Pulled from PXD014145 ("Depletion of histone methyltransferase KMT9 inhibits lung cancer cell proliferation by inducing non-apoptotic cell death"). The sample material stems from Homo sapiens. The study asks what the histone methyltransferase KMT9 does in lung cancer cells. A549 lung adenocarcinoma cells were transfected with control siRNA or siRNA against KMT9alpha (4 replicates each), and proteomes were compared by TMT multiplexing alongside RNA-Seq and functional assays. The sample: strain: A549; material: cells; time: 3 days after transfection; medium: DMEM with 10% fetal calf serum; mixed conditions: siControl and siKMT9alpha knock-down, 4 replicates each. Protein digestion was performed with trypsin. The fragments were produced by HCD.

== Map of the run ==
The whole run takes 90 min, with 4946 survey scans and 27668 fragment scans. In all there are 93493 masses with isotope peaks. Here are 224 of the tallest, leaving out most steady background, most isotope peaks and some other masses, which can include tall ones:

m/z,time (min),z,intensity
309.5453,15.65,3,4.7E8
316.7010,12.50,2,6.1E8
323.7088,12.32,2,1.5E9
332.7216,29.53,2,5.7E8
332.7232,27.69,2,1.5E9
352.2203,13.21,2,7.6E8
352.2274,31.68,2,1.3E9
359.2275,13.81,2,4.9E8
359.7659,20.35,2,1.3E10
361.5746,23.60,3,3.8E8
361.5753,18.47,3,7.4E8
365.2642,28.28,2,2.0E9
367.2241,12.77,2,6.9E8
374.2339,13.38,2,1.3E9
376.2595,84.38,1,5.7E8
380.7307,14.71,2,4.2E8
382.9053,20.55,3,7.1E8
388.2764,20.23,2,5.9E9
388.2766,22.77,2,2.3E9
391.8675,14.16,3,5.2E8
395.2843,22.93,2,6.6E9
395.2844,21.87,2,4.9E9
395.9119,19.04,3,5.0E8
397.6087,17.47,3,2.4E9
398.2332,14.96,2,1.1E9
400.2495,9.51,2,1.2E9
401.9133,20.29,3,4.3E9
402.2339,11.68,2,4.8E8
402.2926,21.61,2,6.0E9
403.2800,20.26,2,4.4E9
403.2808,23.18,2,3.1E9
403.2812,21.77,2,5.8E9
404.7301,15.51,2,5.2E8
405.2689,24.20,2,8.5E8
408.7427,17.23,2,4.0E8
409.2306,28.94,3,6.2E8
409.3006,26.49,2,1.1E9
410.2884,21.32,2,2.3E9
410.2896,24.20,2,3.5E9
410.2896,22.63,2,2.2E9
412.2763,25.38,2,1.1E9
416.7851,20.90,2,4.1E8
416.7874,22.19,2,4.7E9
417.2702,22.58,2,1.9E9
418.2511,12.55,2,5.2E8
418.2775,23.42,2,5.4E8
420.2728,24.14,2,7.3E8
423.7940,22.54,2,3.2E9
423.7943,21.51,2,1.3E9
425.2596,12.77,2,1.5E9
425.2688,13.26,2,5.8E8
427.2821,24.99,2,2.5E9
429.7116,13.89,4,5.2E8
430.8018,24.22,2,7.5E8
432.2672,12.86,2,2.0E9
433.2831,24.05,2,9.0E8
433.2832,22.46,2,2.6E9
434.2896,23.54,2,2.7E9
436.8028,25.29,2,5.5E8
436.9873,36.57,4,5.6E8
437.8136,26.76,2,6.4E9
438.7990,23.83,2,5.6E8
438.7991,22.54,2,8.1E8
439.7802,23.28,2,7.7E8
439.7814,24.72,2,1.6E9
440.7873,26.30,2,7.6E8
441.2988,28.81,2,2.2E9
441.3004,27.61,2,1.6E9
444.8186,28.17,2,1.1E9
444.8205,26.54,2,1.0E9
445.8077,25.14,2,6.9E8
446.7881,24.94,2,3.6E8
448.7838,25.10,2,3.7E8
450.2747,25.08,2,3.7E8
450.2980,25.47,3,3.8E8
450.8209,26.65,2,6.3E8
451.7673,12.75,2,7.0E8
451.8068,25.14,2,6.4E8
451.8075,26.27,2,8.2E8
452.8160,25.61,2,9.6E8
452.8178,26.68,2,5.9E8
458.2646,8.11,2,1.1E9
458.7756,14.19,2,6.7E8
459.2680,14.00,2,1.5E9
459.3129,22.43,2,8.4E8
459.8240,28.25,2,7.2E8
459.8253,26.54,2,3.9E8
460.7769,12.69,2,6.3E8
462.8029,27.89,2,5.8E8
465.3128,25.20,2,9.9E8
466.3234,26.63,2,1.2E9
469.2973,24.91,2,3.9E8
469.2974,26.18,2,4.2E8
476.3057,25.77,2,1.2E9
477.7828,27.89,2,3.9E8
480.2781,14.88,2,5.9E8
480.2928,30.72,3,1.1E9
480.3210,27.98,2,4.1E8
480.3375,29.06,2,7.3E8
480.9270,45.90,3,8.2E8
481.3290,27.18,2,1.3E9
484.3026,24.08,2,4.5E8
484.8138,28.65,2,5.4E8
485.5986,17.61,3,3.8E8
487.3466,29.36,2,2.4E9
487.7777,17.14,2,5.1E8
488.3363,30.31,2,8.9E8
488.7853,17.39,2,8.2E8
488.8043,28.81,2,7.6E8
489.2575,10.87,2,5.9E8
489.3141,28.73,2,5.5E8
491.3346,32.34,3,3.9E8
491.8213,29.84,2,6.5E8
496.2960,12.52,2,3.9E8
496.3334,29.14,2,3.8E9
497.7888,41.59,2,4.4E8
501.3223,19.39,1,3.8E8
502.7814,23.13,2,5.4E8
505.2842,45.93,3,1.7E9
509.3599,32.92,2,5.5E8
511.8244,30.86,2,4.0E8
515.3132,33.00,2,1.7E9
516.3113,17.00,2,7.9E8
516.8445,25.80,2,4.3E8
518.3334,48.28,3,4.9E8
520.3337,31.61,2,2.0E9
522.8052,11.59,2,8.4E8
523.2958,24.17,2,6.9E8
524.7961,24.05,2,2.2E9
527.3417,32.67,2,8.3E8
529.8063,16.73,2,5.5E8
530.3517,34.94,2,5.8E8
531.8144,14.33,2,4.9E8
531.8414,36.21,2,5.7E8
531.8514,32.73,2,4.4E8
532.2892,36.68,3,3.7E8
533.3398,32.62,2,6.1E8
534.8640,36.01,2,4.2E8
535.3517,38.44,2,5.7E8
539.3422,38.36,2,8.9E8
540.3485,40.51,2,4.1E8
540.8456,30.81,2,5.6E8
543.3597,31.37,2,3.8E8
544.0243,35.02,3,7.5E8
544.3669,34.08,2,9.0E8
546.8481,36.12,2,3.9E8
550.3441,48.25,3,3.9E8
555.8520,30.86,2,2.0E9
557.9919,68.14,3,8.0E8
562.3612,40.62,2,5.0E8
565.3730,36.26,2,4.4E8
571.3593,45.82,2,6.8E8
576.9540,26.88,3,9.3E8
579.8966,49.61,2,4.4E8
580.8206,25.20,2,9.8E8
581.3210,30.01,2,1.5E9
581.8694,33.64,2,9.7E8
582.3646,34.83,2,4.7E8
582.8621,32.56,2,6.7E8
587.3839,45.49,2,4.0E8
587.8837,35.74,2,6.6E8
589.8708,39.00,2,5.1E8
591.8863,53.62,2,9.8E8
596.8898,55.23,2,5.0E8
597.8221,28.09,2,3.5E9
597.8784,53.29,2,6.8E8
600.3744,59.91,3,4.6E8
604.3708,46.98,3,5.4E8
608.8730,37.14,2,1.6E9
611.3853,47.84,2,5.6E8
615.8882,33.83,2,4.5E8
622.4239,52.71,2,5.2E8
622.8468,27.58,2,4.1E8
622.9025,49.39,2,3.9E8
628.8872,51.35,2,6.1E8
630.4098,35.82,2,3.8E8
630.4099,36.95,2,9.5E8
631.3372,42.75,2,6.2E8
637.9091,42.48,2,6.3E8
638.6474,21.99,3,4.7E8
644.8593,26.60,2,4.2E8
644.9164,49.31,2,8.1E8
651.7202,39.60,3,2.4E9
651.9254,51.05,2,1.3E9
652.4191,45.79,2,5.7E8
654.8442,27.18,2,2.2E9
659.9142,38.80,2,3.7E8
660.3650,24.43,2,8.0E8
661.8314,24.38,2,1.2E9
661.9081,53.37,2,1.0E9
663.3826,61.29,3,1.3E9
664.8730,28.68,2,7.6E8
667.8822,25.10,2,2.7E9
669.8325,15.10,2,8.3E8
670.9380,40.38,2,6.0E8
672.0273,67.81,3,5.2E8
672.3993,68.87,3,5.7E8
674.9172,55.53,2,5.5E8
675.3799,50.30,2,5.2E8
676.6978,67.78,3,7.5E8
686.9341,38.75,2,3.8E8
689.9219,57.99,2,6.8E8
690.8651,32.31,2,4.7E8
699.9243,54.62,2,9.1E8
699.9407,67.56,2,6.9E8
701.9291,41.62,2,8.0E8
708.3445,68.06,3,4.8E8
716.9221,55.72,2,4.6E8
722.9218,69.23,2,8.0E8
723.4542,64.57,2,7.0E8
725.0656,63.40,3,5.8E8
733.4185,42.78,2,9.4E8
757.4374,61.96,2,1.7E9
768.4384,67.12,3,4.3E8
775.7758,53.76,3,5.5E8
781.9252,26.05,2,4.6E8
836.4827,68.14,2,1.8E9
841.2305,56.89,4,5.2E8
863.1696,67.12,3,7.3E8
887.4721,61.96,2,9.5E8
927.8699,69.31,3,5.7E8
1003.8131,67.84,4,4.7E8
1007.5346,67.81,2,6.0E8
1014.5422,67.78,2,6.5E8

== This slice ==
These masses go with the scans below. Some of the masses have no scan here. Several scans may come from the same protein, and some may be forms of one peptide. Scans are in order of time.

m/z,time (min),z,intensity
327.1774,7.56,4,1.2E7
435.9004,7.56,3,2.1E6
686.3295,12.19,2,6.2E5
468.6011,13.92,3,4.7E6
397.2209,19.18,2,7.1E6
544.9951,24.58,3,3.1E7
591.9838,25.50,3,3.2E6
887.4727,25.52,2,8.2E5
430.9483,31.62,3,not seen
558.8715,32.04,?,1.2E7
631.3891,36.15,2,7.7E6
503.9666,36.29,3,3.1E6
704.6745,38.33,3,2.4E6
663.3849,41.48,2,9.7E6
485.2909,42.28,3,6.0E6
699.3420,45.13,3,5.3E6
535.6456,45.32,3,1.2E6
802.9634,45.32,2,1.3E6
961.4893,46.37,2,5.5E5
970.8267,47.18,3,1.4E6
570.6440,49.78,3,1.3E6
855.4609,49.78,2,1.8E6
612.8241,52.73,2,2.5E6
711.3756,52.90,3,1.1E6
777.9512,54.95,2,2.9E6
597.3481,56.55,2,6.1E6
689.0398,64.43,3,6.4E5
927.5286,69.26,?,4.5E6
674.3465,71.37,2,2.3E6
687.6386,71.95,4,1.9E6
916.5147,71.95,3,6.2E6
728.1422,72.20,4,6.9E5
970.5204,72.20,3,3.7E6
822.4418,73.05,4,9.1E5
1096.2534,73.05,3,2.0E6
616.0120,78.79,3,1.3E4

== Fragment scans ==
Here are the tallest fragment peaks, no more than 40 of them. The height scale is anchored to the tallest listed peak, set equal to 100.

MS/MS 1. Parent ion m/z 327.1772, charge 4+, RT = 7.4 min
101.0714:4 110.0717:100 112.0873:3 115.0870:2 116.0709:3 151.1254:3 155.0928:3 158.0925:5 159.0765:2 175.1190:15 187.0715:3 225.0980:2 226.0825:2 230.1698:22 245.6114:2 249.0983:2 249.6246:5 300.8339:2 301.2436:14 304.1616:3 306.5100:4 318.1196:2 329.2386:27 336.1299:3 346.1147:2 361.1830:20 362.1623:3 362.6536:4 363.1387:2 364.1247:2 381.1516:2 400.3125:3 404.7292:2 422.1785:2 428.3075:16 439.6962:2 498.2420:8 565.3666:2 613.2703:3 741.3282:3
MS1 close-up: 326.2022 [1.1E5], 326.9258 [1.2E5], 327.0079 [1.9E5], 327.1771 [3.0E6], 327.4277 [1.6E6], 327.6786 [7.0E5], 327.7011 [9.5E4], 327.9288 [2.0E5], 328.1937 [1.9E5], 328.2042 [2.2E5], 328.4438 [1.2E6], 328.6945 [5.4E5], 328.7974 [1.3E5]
Ranking:
* (+229.16)-VVHQN(+0.98)HGER (confidence 98%)
Fragment matches: 101.07 immonium Q, 110.07 immonium H, 112.09 immonium R-NH3, 158.09 y1-NH3, 159.08 internal-GE-CO, 175.12 y1, 187.07 internal-GE, 230.17 intact tag, 249.62 y4(2+), 301.24 a1, 304.16 y2, 329.24 b1, 361.18 y3, 362.16 y6-H2O(2+), 362.65 y6-NH3(2+), 381.15 internal-HQN(+0.98), 400.31 a2, 404.73 b5(2+), 428.31 b2, 439.70 y7(2+), 498.24 y4, 565.37 b3, 613.27 y5, 741.33 y6

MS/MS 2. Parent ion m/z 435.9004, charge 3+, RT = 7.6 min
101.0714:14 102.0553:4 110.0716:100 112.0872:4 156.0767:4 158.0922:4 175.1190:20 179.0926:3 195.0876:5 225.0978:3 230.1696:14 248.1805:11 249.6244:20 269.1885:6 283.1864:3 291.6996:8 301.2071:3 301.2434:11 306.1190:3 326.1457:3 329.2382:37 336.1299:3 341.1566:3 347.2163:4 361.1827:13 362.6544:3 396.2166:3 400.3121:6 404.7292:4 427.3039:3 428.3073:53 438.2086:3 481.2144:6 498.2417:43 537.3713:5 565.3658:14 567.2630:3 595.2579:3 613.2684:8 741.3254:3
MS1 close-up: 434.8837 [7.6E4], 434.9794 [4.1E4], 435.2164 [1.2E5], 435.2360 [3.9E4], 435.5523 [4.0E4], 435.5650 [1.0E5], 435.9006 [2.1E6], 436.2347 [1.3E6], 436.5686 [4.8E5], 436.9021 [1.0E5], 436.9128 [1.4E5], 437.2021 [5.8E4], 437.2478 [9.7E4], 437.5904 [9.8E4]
Same neutral mass as scan 1, at another charge and at about the same time. Recurring here: scan 1's b3, b5(2+), y1, y3, y4, y4(2+), y5 and y6.
Ranking:
* (+229.16)-VVHQN(+0.98)HGER (confidence 99%)
Fragment matches: 101.07 immonium Q, 102.06 immonium E, 110.07 immonium H, 112.09 immonium R-NH3, 158.09 y1-NH3, 175.12 y1, 195.09 internal-HG, 230.17 intact tag, 249.62 y4(2+), 283.19 b3(2+), 301.24 a1, 329.24 b1, 347.22 b4(2+), 361.18 y3, 362.65 y6-NH3(2+), 396.22 b5-NH3(2+), 400.31 a2, 404.73 b5(2+), 428.31 b2, 481.21 y4-NH3, 498.24 y4, 537.37 a3, 565.37 b3, 595.26 y5-H2O, 613.27 y5, 741.33 y6

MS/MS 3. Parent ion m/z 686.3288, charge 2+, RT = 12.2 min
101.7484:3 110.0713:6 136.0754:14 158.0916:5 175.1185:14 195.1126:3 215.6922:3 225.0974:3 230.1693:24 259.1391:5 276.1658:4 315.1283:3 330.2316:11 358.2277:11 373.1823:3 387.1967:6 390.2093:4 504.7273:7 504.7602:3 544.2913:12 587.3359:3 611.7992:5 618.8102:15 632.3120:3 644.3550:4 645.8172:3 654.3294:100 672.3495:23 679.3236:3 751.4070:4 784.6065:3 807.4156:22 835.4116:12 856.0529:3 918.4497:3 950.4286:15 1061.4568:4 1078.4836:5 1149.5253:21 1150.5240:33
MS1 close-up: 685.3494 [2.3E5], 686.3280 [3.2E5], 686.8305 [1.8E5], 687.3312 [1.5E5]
Ranking:
* (+229.16)-QGEQYM(+15.99)NTR (confidence 99%)
Fragment matches: 136.08 immonium Y, 158.09 y1-NH3, 175.12 y1, 230.17 intact tag, 259.14 y2-NH3, 276.17 y2, 315.13 internal-GEQ, 330.23 a1, 358.23 b1, 373.18 y3-NH3, 390.21 y3, 544.29 b3, 644.36 a4, 654.33 precursor-CH4SO(2+), 672.35 b4, 807.42 a5, 835.41 b5, 918.45 b6-CH4SO, 950.43 y8-CH4SO, 1078.48 b7-H2O

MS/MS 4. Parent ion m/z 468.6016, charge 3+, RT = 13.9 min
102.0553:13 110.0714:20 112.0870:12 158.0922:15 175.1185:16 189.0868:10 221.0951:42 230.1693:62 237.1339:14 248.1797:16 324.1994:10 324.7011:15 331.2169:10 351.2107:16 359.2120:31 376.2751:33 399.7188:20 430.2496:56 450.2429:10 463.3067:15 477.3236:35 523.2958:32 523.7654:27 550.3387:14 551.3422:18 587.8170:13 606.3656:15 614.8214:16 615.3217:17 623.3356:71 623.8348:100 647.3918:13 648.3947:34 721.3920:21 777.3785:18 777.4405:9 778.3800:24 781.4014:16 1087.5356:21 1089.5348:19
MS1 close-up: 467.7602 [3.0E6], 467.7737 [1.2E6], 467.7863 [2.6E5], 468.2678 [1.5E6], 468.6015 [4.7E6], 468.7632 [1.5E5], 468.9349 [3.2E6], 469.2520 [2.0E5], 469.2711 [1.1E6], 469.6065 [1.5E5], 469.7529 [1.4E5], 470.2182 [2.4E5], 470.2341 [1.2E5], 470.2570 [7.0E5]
Ranking:
* (+229.16)-EAPRDETK(+229.16) (confidence 99%)
Fragment matches: 102.06 immonium E, 112.09 immonium R-NH3, 230.17 intact tag, 331.22 a1, 359.21 b1, 376.28 y1, 399.72 b5(2+), 430.25 b2, 477.32 y2, 523.30 y7(2+), 606.37 y3, 721.39 y4, 781.40 b5-NH3

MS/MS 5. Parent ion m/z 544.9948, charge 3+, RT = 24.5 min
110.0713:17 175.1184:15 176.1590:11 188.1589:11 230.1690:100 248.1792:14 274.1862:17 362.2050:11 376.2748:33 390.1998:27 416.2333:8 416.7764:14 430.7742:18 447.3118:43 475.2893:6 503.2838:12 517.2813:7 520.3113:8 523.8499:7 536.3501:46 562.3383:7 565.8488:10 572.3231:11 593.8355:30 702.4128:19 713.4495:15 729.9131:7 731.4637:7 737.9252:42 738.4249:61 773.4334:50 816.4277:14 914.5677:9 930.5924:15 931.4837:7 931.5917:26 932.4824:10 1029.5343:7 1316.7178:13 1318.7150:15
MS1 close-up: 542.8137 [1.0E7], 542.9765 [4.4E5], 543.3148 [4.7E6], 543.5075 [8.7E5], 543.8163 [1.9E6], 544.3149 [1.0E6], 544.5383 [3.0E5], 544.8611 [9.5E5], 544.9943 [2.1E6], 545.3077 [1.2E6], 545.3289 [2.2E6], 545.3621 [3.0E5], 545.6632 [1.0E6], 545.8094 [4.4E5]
Ranking:
* (+229.16)-C(+57.02)IK(+229.16)PNDAK(+229.16) (confidence 99%)
Fragment matches: 230.17 intact tag, 362.21 a1, 376.27 y1, 390.20 b1, 430.77 b3(2+), 447.31 y2, 475.29 a2, 503.28 b2, 562.34 y3, 565.85 y6(2+), 593.84 b6(2+), 773.43 y5

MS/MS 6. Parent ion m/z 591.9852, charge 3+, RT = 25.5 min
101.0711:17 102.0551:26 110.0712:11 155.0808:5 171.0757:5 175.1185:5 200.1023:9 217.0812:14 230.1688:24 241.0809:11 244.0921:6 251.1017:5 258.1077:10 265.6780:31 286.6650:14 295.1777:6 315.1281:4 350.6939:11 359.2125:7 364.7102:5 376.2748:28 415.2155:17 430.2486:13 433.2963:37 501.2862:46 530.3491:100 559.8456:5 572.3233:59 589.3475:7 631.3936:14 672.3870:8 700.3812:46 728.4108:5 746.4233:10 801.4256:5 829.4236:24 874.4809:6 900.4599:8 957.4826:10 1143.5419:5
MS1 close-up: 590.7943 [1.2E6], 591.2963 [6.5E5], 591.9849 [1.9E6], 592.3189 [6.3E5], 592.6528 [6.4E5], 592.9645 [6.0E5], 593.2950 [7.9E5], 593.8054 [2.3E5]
Ranking:
* (+229.16)-EAAAQEAGADTPGK(+229.16) (confidence 99%)
Fragment matches: 101.07 immonium Q, 102.06 immonium E, 155.08 internal-PG, 200.10 internal-AQ, 217.08 internal-DT, 230.17 intact tag, 244.09 internal-GAD, 258.11 internal-QE, 265.68 y3(2+), 315.13 internal-AGAD, 359.21 b1, 364.71 y5-H2O(2+), 376.27 y1, 430.25 b2, 433.30 y2, 501.29 b3, 530.35 y3, 572.32 b4, 631.39 y4, 672.39 a5, 700.38 b5, 728.41 y5-H2O, 746.42 y5, 801.43 a6, 829.42 b6, 874.48 y7, 900.46 b7, 957.48 b8, 1143.54 b10

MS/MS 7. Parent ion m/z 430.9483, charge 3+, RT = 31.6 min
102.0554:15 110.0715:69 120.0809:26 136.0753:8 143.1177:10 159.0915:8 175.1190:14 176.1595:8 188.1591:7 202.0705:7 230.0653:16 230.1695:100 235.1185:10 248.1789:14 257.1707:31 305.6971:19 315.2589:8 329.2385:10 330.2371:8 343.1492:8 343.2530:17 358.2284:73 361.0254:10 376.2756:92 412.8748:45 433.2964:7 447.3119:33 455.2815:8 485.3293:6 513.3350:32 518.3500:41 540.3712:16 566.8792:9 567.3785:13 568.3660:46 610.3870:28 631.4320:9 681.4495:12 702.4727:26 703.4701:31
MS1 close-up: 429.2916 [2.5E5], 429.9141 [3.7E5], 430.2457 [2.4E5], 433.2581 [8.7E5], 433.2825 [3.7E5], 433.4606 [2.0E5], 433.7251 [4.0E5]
Ranking:
* (+229.16)-QPLLPHK(+229.16) (confidence 99%)
Fragment matches: 110.07 immonium H, 230.17 intact tag, 235.12 internal-PH, 257.17 y2(2+), 305.70 y3(2+), 330.24 a1, 358.23 b1, 376.28 y1, 455.28 b2, 513.34 y2, 540.37 a3, 568.37 b3, 610.39 y3, 681.45 b4

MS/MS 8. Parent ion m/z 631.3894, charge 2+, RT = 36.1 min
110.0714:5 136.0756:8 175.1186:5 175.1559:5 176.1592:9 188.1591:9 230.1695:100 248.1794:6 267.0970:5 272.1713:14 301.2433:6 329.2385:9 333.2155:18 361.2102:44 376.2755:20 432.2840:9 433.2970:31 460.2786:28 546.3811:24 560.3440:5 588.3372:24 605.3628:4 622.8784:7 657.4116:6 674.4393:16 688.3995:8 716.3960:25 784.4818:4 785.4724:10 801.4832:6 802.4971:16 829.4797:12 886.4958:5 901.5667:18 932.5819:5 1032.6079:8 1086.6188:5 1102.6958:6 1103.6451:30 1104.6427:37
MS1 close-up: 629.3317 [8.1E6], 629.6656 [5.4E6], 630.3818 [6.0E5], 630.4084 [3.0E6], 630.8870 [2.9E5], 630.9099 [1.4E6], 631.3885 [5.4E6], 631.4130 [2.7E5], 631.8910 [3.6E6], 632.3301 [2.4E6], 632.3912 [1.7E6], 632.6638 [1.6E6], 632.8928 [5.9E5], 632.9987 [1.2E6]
Ranking:
* (+229.16)-MVQQLGK(+229.16) (confidence 99%)
Fragment matches: 230.17 intact tag, 333.22 a1, 361.21 b1, 376.28 y1, 432.28 a2, 433.30 y2, 460.28 b2, 546.38 y3, 560.34 a3, 588.34 b3, 622.88 precursor-NH3(2+), 657.41 y4-NH3, 674.44 y4, 688.40 a4, 716.40 b4, 785.47 y5-NH3, 801.48 a5, 802.50 y5, 829.48 b5, 886.50 b6, 901.57 y6

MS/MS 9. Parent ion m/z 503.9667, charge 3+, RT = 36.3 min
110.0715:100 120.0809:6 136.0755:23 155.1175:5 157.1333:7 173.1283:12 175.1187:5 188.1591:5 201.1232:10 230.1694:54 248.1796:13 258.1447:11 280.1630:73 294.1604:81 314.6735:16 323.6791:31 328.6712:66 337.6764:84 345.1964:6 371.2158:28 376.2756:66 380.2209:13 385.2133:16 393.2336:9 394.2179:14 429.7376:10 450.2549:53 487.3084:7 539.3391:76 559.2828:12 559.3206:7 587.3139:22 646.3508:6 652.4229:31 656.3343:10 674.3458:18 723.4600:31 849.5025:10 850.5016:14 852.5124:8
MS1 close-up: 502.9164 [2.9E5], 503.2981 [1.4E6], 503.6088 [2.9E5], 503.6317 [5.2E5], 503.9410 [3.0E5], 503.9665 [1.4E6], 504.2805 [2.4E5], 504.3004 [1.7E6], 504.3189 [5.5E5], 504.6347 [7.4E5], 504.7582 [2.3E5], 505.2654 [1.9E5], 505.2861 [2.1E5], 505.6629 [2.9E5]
Ranking:
* (+229.16)-YGHSLALYK(+229.16) (confidence 99%)
Fragment matches: 110.07 immonium H, 136.08 immonium Y, 173.13 internal-SL-CO, 201.12 internal-SL, 230.17 intact tag, 294.16 b3(2+), 328.67 b4-H2O(2+), 337.68 b4(2+), 376.28 y1, 385.21 b5-H2O(2+), 393.23 b1, 394.22 b5(2+), 429.74 b6(2+), 450.25 b2, 539.34 y2, 559.32 a3, 587.31 b3, 646.35 a4, 652.42 y3, 656.33 b4-H2O, 674.35 b4, 723.46 y4

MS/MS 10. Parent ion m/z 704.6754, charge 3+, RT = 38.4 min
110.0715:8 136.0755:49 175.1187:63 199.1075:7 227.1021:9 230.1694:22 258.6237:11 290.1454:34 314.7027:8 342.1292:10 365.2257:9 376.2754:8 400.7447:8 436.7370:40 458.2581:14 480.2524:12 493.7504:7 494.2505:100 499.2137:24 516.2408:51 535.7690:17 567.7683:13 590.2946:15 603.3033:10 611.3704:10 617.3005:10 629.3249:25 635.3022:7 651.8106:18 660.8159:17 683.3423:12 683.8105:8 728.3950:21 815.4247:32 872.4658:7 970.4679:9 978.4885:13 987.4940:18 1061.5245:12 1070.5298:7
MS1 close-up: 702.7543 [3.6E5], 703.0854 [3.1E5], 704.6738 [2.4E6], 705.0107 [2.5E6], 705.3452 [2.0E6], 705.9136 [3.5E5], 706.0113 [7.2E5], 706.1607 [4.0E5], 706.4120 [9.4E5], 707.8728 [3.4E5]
Ranking:
* (+229.16)-RLEEDDM(+15.99)YSVLPEDR (confidence 99%)
Fragment matches: 136.08 immonium Y, 175.12 y1, 199.11 internal-PE-CO, 227.10 internal-PE, 230.17 intact tag, 258.62 y4(2+), 290.15 y2, 314.70 b3(2+), 342.13 internal-PED, 436.74 b5(2+), 494.25 b6(2+), 499.21 y4-NH3, 516.24 y4, 567.77 b7(2+), 611.37 b3-NH3, 629.32 y5, 683.34 precursor-CH4SO(3+), 683.81 b9-H2O(2+), 728.40 y6, 815.42 y7, 872.47 b5, 970.47 b6-NH3, 978.49 y8, 987.49 b6, 1061.52 y9-CH4SO, 1070.53 b7-CH4SO

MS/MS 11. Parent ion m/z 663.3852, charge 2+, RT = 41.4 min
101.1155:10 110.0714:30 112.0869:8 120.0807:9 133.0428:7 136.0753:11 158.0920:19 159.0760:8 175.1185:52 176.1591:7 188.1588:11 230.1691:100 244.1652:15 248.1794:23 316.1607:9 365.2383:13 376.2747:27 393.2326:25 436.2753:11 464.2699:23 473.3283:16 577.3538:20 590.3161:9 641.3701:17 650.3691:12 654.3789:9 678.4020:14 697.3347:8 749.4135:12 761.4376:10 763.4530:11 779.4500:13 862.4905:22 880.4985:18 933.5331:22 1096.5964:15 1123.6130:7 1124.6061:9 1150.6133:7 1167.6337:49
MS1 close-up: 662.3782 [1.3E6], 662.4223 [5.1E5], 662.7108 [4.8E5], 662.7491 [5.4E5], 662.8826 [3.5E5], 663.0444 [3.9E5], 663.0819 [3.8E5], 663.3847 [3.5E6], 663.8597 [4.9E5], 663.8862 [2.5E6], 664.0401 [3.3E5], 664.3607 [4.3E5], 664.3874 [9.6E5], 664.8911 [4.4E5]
Ranking:
* (+229.16)-YALTTTLSAR (confidence 99%)
Fragment matches: 112.09 immonium R-NH3, 136.08 immonium Y, 158.09 y1-NH3, 159.08 internal-SA, 175.12 y1, 230.17 intact tag, 316.16 y3-NH3, 365.24 a1, 393.23 b1, 436.28 a2, 464.27 b2, 577.35 b3, 654.38 precursor-H2O(2+), 678.40 b4, 749.41 y7, 761.44 b5-H2O, 779.45 b5, 862.49 y8, 880.50 b6, 933.53 y9

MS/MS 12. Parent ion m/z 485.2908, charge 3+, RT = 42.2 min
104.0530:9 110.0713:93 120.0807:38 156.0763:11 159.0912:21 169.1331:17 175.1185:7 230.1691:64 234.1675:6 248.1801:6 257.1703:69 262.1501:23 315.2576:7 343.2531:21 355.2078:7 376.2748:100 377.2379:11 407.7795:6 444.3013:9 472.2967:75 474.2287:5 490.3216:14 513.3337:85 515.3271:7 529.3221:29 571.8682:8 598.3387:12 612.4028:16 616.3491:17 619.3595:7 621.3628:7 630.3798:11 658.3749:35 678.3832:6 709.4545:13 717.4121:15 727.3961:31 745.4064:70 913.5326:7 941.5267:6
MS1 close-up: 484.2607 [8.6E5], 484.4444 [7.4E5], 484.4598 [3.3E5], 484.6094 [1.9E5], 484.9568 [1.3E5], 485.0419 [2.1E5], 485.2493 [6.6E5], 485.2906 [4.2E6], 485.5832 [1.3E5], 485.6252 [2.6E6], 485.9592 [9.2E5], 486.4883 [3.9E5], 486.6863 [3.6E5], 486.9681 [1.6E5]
Ranking:
* (+229.16)-LEWSPVHK(+229.16) (confidence 99%)
Fragment matches: 110.07 immonium H, 159.09 immonium W, 230.17 intact tag, 257.17 y2(2+), 315.26 a1, 343.25 b1, 376.27 y1, 444.30 a2, 472.30 b2, 513.33 y2, 612.40 y3, 630.38 a3, 658.37 b3, 709.45 y4, 717.41 a4, 727.40 b4-H2O, 745.41 b4, 913.53 a6, 941.53 b6

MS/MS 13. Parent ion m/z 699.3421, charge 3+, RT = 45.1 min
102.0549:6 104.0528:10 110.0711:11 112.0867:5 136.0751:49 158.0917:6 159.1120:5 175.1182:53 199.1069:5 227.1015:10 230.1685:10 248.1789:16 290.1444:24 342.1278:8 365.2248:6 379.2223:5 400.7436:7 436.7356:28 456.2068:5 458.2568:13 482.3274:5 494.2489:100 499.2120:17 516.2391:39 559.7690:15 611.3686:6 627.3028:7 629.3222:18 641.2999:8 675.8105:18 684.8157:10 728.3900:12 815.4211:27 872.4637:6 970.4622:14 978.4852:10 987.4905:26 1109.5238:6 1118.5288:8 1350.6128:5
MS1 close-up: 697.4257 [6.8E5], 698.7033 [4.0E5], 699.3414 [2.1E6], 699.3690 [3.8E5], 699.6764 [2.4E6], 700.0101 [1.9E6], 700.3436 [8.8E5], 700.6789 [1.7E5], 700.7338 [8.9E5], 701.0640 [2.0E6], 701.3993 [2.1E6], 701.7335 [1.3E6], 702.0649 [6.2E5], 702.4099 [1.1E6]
Compared with scan 10, this peptide measures about 16.00 Da lighter. Recurring here: scan 10's b6(2+), y1, y2, y4, y5, y6, y7 and y8. Moved by the same mass, divided by the ion's charge: scan 10's b7(2+) to 559.77.
Ranking:
* (+229.16)-RLEEDDMYSVLPEDR (confidence 99%)
Fragment matches: 102.05 immonium E, 104.05 immonium M, 112.09 immonium R-NH3, 136.08 immonium Y, 158.09 y1-NH3, 175.12 y1, 199.11 internal-PE-CO, 227.10 internal-PE, 230.17 intact tag, 290.14 y2, 342.13 internal-PED, 379.22 b4(2+), 436.74 b5(2+), 482.33 b2-NH3, 494.25 b6(2+), 499.21 y4-NH3, 516.24 y4, 559.77 b7(2+), 611.37 b3-NH3, 629.32 y5, 641.30 b8(2+), 675.81 b9-H2O(2+), 684.82 b9(2+), 728.39 y6, 815.42 y7, 872.46 b5, 970.46 b6-NH3, 978.49 y8, 987.49 b6, 1109.52 y9, 1118.53 b7, 1350.61 b9-H2O

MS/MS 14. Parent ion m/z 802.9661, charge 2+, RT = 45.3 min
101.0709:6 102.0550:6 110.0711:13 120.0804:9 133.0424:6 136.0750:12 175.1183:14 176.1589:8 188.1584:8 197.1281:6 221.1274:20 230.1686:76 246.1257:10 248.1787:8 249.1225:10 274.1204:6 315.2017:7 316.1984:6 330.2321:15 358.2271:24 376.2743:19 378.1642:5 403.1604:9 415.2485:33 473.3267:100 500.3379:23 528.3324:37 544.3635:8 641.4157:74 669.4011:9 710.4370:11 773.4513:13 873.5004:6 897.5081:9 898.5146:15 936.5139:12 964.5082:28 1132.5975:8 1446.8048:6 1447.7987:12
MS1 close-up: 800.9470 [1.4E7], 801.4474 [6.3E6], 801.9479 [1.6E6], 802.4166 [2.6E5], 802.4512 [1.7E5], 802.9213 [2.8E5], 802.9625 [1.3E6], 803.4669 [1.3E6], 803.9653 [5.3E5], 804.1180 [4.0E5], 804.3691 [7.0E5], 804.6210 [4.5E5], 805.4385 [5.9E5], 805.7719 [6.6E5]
Ranking:
* (+229.16)-QGILC(+57.02)YPAPK(+229.16) (confidence 99%)
Fragment matches: 101.07 immonium Q, 133.04 immonium C(cam), 136.08 immonium Y, 230.17 intact tag, 246.13 internal-LC(+57.02)-CO, 274.12 internal-LC(+57.02), 330.23 a1, 358.23 b1, 376.27 y1, 415.25 b2, 473.33 y2, 500.34 a3, 528.33 b3, 544.36 y3, 641.42 b4, 936.51 a6, 964.51 b6, 1132.60 b8

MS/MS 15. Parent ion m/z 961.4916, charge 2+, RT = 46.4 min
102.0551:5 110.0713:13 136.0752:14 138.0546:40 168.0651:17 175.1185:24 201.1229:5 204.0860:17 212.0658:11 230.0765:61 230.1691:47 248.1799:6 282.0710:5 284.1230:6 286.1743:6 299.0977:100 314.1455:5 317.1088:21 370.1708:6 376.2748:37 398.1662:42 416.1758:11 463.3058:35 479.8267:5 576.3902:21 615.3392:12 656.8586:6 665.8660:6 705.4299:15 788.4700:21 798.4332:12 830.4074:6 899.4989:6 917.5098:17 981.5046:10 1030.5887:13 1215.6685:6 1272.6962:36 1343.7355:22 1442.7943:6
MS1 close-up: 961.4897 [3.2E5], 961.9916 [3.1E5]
Ranking:
* NDSVVAGGGAIEM(+15.99)ELSK(+229.16) (confidence 99%)
Fragment matches: 102.06 immonium E, 201.12 internal-LS, 212.07 b2-H2O, 230.08 b2, 230.17 intact tag, 286.17 internal-SVV, 299.10 b3-H2O, 317.11 b3, 376.27 y1, 398.17 b4-H2O, 416.18 b4, 463.31 y2, 576.39 y3, 705.43 y4, 788.47 y5-CH4SO, 917.51 y6-CH4SO, 981.50 y6, 1030.59 y7-CH4SO, 1215.67 y10-CH4SO, 1272.70 y11-CH4SO, 1343.74 y12-CH4SO, 1442.79 y13-CH4SO

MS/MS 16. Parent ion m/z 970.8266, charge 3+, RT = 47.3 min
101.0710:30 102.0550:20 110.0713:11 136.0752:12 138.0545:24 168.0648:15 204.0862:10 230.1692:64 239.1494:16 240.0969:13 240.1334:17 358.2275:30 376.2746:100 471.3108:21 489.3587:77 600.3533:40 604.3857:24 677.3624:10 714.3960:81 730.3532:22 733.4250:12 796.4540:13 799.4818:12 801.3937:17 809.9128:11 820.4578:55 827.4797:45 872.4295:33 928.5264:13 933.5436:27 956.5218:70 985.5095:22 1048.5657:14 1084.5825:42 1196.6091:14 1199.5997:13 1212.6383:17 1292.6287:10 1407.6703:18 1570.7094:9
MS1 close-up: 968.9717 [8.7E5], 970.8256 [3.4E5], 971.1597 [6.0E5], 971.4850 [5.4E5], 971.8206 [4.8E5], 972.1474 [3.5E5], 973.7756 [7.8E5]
Ranking:
* QLENLEQQK(+229.16)YDDEDISEDIK(+229.16) (confidence 99%)
Fragment matches: 101.07 a1, 102.06 immonium E, 136.08 immonium Y, 230.17 intact tag, 376.27 y1, 489.36 y2, 604.39 y3, 733.43 y4, 801.39 b11-NH3(2+), 809.91 b11(2+), 820.46 y5, 933.54 y6, 1048.57 y7, 1292.63 y9, 1407.67 y10, 1570.71 y11

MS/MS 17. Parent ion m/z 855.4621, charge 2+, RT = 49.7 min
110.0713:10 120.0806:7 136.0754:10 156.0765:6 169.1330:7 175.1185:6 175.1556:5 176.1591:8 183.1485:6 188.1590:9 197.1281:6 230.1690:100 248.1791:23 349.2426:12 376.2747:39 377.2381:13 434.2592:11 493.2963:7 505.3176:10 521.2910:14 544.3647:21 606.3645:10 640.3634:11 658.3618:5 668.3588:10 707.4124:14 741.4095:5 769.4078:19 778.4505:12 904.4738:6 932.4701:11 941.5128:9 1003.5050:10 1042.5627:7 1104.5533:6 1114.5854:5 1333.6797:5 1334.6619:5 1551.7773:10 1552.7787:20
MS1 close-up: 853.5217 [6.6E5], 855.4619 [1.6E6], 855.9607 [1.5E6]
Ranking:
* (+229.16)-FGSFTYATTEK(+229.16) (confidence 99%)
Fragment matches: 120.08 immonium F, 136.08 immonium Y, 230.17 intact tag, 349.24 a1, 376.27 y1, 377.24 b1, 434.26 b2, 493.30 a3, 505.32 y2, 521.29 b3, 606.36 y3, 640.36 a4, 668.36 b4, 707.41 y4, 741.41 a5, 769.41 b5, 778.45 y5, 904.47 a6, 932.47 b6, 941.51 y6, 1003.51 b7, 1042.56 y7, 1104.55 b8, 1333.68 y10

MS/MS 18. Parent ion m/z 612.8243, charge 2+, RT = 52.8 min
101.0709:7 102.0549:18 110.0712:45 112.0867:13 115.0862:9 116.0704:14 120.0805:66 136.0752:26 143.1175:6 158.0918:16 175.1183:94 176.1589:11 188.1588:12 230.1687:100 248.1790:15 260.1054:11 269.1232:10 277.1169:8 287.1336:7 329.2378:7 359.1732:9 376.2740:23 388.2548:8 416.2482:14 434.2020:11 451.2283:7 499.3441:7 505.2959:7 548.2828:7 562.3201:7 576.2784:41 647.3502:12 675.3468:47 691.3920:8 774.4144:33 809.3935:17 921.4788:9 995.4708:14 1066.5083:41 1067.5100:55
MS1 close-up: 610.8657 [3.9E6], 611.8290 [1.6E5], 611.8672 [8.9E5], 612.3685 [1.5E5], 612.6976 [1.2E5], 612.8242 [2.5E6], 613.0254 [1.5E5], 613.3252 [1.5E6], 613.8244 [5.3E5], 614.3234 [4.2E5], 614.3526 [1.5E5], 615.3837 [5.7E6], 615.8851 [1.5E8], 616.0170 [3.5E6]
Ranking:
* (+229.16)-WC(+57.02)VVFER (confidence 99%)
Fragment matches: 102.05 immonium E, 112.09 immonium R-NH3, 120.08 immonium F, 158.09 y1-NH3, 175.12 y1, 230.17 intact tag, 260.11 internal-C(+57.02)V, 277.12 internal-FE, 287.13 y2-NH3, 359.17 internal-C(+57.02)VV, 388.25 a1, 416.25 b1, 434.20 y3-NH3, 451.23 y3, 548.28 a2, 576.28 b2, 647.35 a3, 675.35 b3, 774.41 b4, 809.39 y6, 921.48 b5

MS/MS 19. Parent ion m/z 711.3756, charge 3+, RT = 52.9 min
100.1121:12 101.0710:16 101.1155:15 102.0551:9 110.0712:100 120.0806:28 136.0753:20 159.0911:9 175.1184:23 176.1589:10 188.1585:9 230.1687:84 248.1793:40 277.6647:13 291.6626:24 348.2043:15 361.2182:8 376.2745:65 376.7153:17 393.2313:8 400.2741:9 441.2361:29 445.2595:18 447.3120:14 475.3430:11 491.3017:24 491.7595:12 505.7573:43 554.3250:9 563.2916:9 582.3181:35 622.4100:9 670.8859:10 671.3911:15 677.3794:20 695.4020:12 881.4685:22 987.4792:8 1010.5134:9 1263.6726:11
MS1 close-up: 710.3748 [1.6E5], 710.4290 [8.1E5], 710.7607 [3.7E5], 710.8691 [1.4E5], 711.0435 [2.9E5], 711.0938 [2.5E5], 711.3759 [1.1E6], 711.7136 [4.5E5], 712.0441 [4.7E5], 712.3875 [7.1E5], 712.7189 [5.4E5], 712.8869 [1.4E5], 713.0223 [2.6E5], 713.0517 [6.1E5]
Ranking:
* (+229.16)-SQHLGEELQGFWDK(+229.16) (confidence 99%)
Fragment matches: 101.07 immonium Q, 102.06 immonium E, 110.07 immonium H, 120.08 immonium F, 159.09 immonium W, 230.17 intact tag, 291.66 b3(2+), 348.20 b4(2+), 376.27 y1, 376.72 b5(2+), 441.24 b6(2+), 445.26 b2, 491.30 y2, 505.76 b7(2+), 554.33 a3, 563.29 y12(3+), 582.32 b3, 677.38 y3, 695.40 b4, 881.47 b6, 1010.51 b7

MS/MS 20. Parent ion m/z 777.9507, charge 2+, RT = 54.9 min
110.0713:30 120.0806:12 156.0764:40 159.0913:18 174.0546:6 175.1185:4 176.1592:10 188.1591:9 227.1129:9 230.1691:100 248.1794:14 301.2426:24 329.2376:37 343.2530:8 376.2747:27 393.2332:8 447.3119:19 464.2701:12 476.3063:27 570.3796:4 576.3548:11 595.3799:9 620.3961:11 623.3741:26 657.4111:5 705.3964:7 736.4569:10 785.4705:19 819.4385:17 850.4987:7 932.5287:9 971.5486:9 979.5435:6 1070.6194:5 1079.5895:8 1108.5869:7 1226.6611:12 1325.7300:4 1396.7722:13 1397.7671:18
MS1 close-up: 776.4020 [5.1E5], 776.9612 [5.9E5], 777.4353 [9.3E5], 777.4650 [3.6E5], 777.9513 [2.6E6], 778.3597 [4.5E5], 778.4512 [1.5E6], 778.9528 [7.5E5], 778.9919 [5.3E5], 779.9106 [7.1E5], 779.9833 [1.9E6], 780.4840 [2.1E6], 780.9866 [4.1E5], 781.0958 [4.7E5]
Ranking:
* (+229.16)-VFFINEEAK(+229.16) (confidence 99%)
Fragment matches: 120.08 immonium F, 230.17 intact tag, 301.24 a1, 329.24 b1, 376.27 y1, 447.31 y2, 476.31 b2, 576.35 y3, 595.38 a3, 623.37 b3, 705.40 y4, 736.46 b4, 819.44 y5, 850.50 b5, 932.53 y6, 979.54 b6, 1079.59 y7, 1108.59 b7, 1226.66 y8

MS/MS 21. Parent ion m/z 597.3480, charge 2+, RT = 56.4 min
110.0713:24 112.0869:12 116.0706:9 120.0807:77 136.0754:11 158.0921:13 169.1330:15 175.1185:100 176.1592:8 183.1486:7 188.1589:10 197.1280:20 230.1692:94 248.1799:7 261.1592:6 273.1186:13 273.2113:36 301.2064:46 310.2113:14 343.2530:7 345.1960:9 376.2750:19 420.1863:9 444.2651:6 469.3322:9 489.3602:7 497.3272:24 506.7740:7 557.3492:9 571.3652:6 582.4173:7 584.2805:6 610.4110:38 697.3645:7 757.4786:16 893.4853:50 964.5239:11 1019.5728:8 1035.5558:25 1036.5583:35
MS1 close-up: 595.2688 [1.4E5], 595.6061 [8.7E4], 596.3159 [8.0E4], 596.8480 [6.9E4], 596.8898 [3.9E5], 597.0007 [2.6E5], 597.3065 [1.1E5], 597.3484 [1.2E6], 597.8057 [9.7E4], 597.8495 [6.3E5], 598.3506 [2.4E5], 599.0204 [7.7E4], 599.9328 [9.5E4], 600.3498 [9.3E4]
Ranking:
* (+229.16)-APVLFFDR (confidence 99%)
Fragment matches: 112.09 immonium R-NH3, 120.08 immonium F, 158.09 y1-NH3, 169.13 internal-PV-CO, 175.12 y1, 197.13 internal-PV, 230.17 intact tag, 261.16 internal-LF, 273.12 y2-NH3, 273.21 a1, 301.21 b1, 310.21 internal-PVL, 420.19 y3-NH3, 469.33 a3, 497.33 b3, 582.42 a4, 584.28 y4, 610.41 b4, 697.36 y5, 757.48 b5, 893.49 y7, 1019.57 b7

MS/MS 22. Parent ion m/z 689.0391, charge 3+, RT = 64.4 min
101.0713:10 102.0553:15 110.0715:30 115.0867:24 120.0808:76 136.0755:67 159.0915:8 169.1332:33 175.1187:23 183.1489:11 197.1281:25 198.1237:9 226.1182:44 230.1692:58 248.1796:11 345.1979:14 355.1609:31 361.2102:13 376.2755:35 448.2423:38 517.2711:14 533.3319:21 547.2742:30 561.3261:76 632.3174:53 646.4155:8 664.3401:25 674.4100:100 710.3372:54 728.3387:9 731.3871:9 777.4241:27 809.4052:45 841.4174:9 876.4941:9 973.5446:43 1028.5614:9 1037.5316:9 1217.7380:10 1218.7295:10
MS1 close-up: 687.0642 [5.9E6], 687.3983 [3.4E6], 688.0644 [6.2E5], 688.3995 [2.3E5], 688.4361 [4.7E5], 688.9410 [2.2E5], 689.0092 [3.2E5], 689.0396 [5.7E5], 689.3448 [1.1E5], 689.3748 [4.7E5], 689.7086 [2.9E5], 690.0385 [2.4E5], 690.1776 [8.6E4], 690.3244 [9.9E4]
Ranking:
* (+229.16)-MSIIPQEPVLFTGTM(+15.99)R (confidence 99%)
Fragment matches: 101.07 immonium Q, 102.06 immonium E, 120.08 immonium F, 175.12 y1, 230.17 intact tag, 355.16 internal-PQE, 361.21 b1, 448.24 b2, 517.27 y5-CH4SO, 533.33 a3, 561.33 b3, 646.42 a4, 664.34 y6-CH4SO, 674.41 b4, 728.34 y6, 777.42 y7-CH4SO, 841.42 y7, 876.49 y8-CH4SO, 973.54 y9-CH4SO, 1028.56 b7

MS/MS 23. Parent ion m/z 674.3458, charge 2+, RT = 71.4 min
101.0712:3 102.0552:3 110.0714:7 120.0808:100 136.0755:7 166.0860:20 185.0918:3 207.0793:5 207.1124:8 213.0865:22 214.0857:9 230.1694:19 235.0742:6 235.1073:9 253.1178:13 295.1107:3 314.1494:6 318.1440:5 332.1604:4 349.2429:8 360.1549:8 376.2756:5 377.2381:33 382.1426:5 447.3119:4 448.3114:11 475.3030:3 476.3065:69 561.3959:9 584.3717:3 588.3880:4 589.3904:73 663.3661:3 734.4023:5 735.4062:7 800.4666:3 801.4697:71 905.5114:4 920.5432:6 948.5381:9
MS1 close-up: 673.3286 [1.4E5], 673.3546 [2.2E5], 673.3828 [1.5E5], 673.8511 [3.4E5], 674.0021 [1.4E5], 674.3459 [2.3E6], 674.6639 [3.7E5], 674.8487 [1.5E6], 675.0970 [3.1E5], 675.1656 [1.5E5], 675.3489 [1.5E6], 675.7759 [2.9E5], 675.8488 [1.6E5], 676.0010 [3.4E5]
Ranking: unassigned

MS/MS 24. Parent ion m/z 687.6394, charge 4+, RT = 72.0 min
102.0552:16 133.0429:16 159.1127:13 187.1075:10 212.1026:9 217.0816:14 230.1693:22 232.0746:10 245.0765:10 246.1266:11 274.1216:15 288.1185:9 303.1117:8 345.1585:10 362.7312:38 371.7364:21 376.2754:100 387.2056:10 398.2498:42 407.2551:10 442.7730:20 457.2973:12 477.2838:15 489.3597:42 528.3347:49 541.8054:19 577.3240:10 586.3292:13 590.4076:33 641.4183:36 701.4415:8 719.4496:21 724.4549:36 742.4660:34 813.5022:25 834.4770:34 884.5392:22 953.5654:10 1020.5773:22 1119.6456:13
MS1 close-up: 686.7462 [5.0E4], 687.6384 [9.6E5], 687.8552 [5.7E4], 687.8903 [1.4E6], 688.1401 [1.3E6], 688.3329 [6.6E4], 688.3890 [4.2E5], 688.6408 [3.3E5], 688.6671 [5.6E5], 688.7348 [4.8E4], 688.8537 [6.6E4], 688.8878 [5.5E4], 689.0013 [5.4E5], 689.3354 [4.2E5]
Ranking:
* (+229.16)-INALTAASEAAC(+57.02)LIVSVDETIK(+229.16) (confidence 99%)
Fragment matches: 102.06 immonium E, 133.04 immonium C(cam), 159.11 internal-VS-CO, 187.11 internal-VS, 217.08 internal-SE, 230.17 intact tag, 232.07 internal-AC(+57.02), 245.08 internal-DE, 246.13 internal-C(+57.02)L-CO, 274.12 internal-C(+57.02)L, 288.12 internal-ASE, 303.11 internal-AAC(+57.02), 345.16 internal-AC(+57.02)L, 376.28 y1, 387.21 internal-C(+57.02)LI, 457.30 b2, 489.36 y2, 528.33 b3, 590.41 y3, 641.42 b4, 701.44 y4-H2O, 719.45 y4, 724.45 b5-H2O, 742.47 b5, 813.50 b6, 834.48 y5, 884.54 b7, 953.57 b8-H2O, 1020.58 y7, 1119.65 y8

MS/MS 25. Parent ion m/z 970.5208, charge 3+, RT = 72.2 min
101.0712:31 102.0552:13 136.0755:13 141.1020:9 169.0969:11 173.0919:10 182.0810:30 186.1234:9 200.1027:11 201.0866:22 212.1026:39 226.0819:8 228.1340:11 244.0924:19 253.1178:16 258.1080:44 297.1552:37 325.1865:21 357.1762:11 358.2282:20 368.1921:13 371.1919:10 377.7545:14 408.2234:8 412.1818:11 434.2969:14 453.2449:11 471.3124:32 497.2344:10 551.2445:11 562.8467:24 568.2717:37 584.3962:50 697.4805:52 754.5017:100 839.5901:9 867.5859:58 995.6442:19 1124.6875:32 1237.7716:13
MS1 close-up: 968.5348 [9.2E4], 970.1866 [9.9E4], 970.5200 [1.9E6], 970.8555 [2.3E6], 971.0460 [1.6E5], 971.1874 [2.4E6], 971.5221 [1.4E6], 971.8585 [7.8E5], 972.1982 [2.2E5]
Ranking:
* (+229.16)-QILLGIQELLNEPNIQDPAQAEAY (confidence 90%)
Fragment matches: 101.07 immonium Q, 102.06 immonium E, 136.08 immonium Y, 141.10 internal-PA-CO, 169.10 internal-PA, 173.09 internal-AE-CO, 182.08 y1, 200.10 internal-AQ, 201.09 internal-AE, 212.10 internal-PN, 226.08 internal-NE-H2O, 228.13 internal-LN, 244.09 internal-NE, 253.12 y2, 258.11 internal-QE, 297.16 internal-PAQ, 325.19 internal-PNI, 357.18 internal-LNE, 358.23 b1, 368.19 internal-PAQA, 371.19 internal-IQE, 412.18 internal-QDPA, 453.24 internal-PNIQ, 471.31 b2, 497.23 internal-PAQAE, 568.27 internal-PNIQD, 584.40 b3, 697.48 b4, 754.50 b5, 839.59 a6, 867.59 b6, 995.64 b7, 1124.69 b8, 1237.77 b9

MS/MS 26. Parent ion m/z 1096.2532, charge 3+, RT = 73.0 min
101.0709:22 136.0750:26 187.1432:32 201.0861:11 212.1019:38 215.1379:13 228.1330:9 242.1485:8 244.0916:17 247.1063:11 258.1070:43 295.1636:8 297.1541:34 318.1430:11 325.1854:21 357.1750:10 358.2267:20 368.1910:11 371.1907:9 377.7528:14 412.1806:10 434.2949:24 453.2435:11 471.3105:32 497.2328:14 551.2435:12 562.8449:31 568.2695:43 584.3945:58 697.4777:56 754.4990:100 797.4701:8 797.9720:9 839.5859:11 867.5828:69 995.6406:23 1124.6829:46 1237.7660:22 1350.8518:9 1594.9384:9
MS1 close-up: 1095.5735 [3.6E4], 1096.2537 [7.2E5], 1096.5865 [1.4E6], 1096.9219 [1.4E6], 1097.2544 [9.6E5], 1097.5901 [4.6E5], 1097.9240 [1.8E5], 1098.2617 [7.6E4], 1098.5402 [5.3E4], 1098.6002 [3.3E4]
Compared with scan 25, this peptide measures about 377.20 Da heavier. Shared peaks include that scan's b2, b3, b4, b5, b6, b7, b8 and b9.
Ranking:
* (+229.16)-QILLGIQELLNEPNIQDPAQAEAYTIY (confidence 90%)
Fragment matches: 101.07 immonium Q, 136.08 immonium Y, 187.14 internal-TI-CO, 201.09 internal-AE, 212.10 internal-PN, 215.14 internal-TI, 228.13 internal-LN, 242.15 internal-IQ, 244.09 internal-NE, 258.11 internal-QE, 295.16 y2, 297.15 internal-PAQ, 325.19 internal-PNI, 357.18 internal-LNE, 358.23 b1, 368.19 internal-PAQA, 371.19 internal-IQE, 412.18 internal-QDPA, 453.24 internal-PNIQ, 471.31 b2, 497.23 internal-PAQAE, 568.27 internal-PNIQD, 584.39 b3, 697.48 b4, 754.50 b5, 839.59 a6, 867.58 b6, 995.64 b7, 1124.68 b8, 1237.77 b9, 1350.85 b10

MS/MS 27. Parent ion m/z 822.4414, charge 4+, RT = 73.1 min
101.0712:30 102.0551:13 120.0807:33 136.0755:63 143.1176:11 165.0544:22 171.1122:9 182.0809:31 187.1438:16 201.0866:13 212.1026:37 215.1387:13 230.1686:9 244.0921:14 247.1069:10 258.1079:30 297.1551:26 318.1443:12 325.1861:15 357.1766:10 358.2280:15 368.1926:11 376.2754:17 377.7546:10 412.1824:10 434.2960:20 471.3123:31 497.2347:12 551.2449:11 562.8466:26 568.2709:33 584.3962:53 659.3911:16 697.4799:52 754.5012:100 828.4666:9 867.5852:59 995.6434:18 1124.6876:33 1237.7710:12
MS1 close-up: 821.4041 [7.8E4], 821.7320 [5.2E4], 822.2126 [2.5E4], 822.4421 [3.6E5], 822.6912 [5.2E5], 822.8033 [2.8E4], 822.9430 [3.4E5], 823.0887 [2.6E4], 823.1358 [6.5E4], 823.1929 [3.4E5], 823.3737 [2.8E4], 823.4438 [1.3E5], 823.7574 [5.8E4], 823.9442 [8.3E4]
The same neutral mass as scan 26, at another charge and at about the same time. Recurring here: scan 26's b2, b3, b4, b5, b6, b7, b8 and b9.
Ranking:
* (+229.16)-QILLGIQELLNEPNIQDPAQAEAYTIY (confidence 90%)
Fragment matches: 101.07 immonium Q, 102.06 immonium E, 136.08 immonium Y, 143.12 internal-LG-CO, 171.11 internal-LG, 182.08 y1, 187.14 internal-TI-CO, 201.09 internal-AE, 212.10 internal-PN, 215.14 internal-TI, 230.17 intact tag, 244.09 internal-NE, 258.11 internal-QE, 297.16 internal-PAQ, 325.19 internal-PNI, 357.18 internal-LNE, 358.23 b1, 368.19 internal-PAQA, 412.18 internal-QDPA, 471.31 b2, 497.23 internal-PAQAE, 568.27 internal-PNIQD, 584.40 b3, 697.48 b4, 754.50 b5, 867.59 b6, 995.64 b7, 1124.69 b8, 1237.77 b9

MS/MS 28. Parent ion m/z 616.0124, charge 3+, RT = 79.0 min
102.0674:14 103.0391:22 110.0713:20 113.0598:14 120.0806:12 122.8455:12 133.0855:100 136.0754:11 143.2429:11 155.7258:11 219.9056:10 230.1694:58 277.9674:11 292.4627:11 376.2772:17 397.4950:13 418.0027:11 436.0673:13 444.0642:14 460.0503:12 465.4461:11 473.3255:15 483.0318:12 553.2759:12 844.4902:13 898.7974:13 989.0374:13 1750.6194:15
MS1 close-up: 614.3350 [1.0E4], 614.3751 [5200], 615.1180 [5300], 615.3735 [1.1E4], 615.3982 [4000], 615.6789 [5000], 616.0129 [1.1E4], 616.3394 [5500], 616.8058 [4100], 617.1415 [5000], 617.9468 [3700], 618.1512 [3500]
Ranking: unidentified

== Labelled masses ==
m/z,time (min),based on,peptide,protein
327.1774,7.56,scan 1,(+229.16)-VVHQN(+0.98)HGER,MYO1C
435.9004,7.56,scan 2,(+229.16)-VVHQN(+0.98)HGER,MYO1C
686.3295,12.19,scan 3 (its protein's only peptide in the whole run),(+229.16)-QGEQYM(+15.99)NTR,INPP5A (rests on one peptide)
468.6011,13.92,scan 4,(+229.16)-EAPRDETK(+229.16),MBD1
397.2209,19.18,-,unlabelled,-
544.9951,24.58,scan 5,(+229.16)-C(+57.02)IK(+229.16)PNDAK(+229.16),MYO1C
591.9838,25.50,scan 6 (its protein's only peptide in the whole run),(+229.16)-EAAAQEAGADTPGK(+229.16),FMNL1 (rests on one peptide)
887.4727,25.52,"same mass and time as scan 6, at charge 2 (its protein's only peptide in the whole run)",(+229.16)-EAAAQEAGADTPGK(+229.16),FMNL1 (rests on one peptide)
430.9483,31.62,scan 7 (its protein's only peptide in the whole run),(+229.16)-QPLLPHK(+229.16),SLC22A23 (rests on one peptide)
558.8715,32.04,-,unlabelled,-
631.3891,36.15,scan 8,(+229.16)-MVQQLGK(+229.16),ABCC4
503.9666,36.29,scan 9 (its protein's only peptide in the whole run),(+229.16)-YGHSLALYK(+229.16),ATRN (rests on one peptide)
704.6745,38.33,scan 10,(+229.16)-RLEEDDM(+15.99)YSVLPEDR,ABCC4
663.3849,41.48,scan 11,(+229.16)-YALTTTLSAR,MYG1
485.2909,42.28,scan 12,(+229.16)-LEWSPVHK(+229.16),ATP6V1H
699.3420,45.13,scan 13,(+229.16)-RLEEDDMYSVLPEDR,ABCC4
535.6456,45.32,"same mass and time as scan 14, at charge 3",(+229.16)-QGILC(+57.02)YPAPK(+229.16),MBD1
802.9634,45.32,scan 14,(+229.16)-QGILC(+57.02)YPAPK(+229.16),MBD1
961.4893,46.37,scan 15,NDSVVAGGGAIEM(+15.99)ELSK(+229.16),CCT7
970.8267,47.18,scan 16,QLENLEQQK(+229.16)YDDEDISEDIK(+229.16),ATP6V1H
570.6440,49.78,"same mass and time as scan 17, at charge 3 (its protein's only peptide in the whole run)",(+229.16)-FGSFTYATTEK(+229.16),ANAPC4 (rests on one peptide)
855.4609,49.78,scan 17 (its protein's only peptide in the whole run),(+229.16)-FGSFTYATTEK(+229.16),ANAPC4 (rests on one peptide)
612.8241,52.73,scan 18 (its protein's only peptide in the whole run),(+229.16)-WC(+57.02)VVFER,CWF19L1 (rests on one peptide)
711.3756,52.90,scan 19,(+229.16)-SQHLGEELQGFWDK(+229.16),ABCC4
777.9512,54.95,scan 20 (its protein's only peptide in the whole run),(+229.16)-VFFINEEAK(+229.16),PLEKHA5 (rests on one peptide)
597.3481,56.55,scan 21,(+229.16)-APVLFFDR,ABCC4
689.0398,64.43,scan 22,(+229.16)-MSIIPQEPVLFTGTM(+15.99)R,ABCC4
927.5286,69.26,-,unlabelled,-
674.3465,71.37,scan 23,unlabelled,-
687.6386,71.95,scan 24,(+229.16)-INALTAASEAAC(+57.02)LIVSVDETIK(+229.16),CCT7
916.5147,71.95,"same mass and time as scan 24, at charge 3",(+229.16)-INALTAASEAAC(+57.02)LIVSVDETIK(+229.16),CCT7
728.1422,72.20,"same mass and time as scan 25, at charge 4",(+229.16)-QILLGIQELLNEPNIQDPAQAEAY,UBE2I
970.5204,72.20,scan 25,(+229.16)-QILLGIQELLNEPNIQDPAQAEAY,UBE2I
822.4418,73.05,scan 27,(+229.16)-QILLGIQELLNEPNIQDPAQAEAYTIY,UBE2I
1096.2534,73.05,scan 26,(+229.16)-QILLGIQELLNEPNIQDPAQAEAYTIY,UBE2I
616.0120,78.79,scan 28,unlabelled,-

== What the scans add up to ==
- Scans 1, 2 and 5: 2 peptides of Unconventional myosin-Ic (MYO1C, O00159). These scans cover residues 227-235 and 625-632 of its 1063 residues.
- Scans 4 and 14: 2 peptides of Methyl-CpG-binding domain protein 1 (MBD1, Q9UIS9). These scans cover residues 66-75 and 110-117 of its 605 residues.
- Scans 8, 10, 13, 19, 21 and 22: 5 peptides of ATP-binding cassette sub-family C member 4 (ABCC4, O15439). These scans cover residues 38-66, 808-815, 1117-1132 and 1272-1278 of its 1325 residues.
- Scans 12 and 16: 2 peptides of V-type proton ATPase subunit H (ATP6V1H, Q9UI12). These scans cover residues 317-336 and 364-371 of its 483 residues.
- Scans 15 and 24: 2 peptides of T-complex protein 1 subunit eta (CCT7, Q99832). These scans cover residues 402-418 and 500-521 of its 543 residues.
- Scans 25, 26 and 27: 2 peptides of SUMO-conjugating enzyme UBC9 (UBE2I, P63279). These scans cover residues 111-137 of its 158 residues.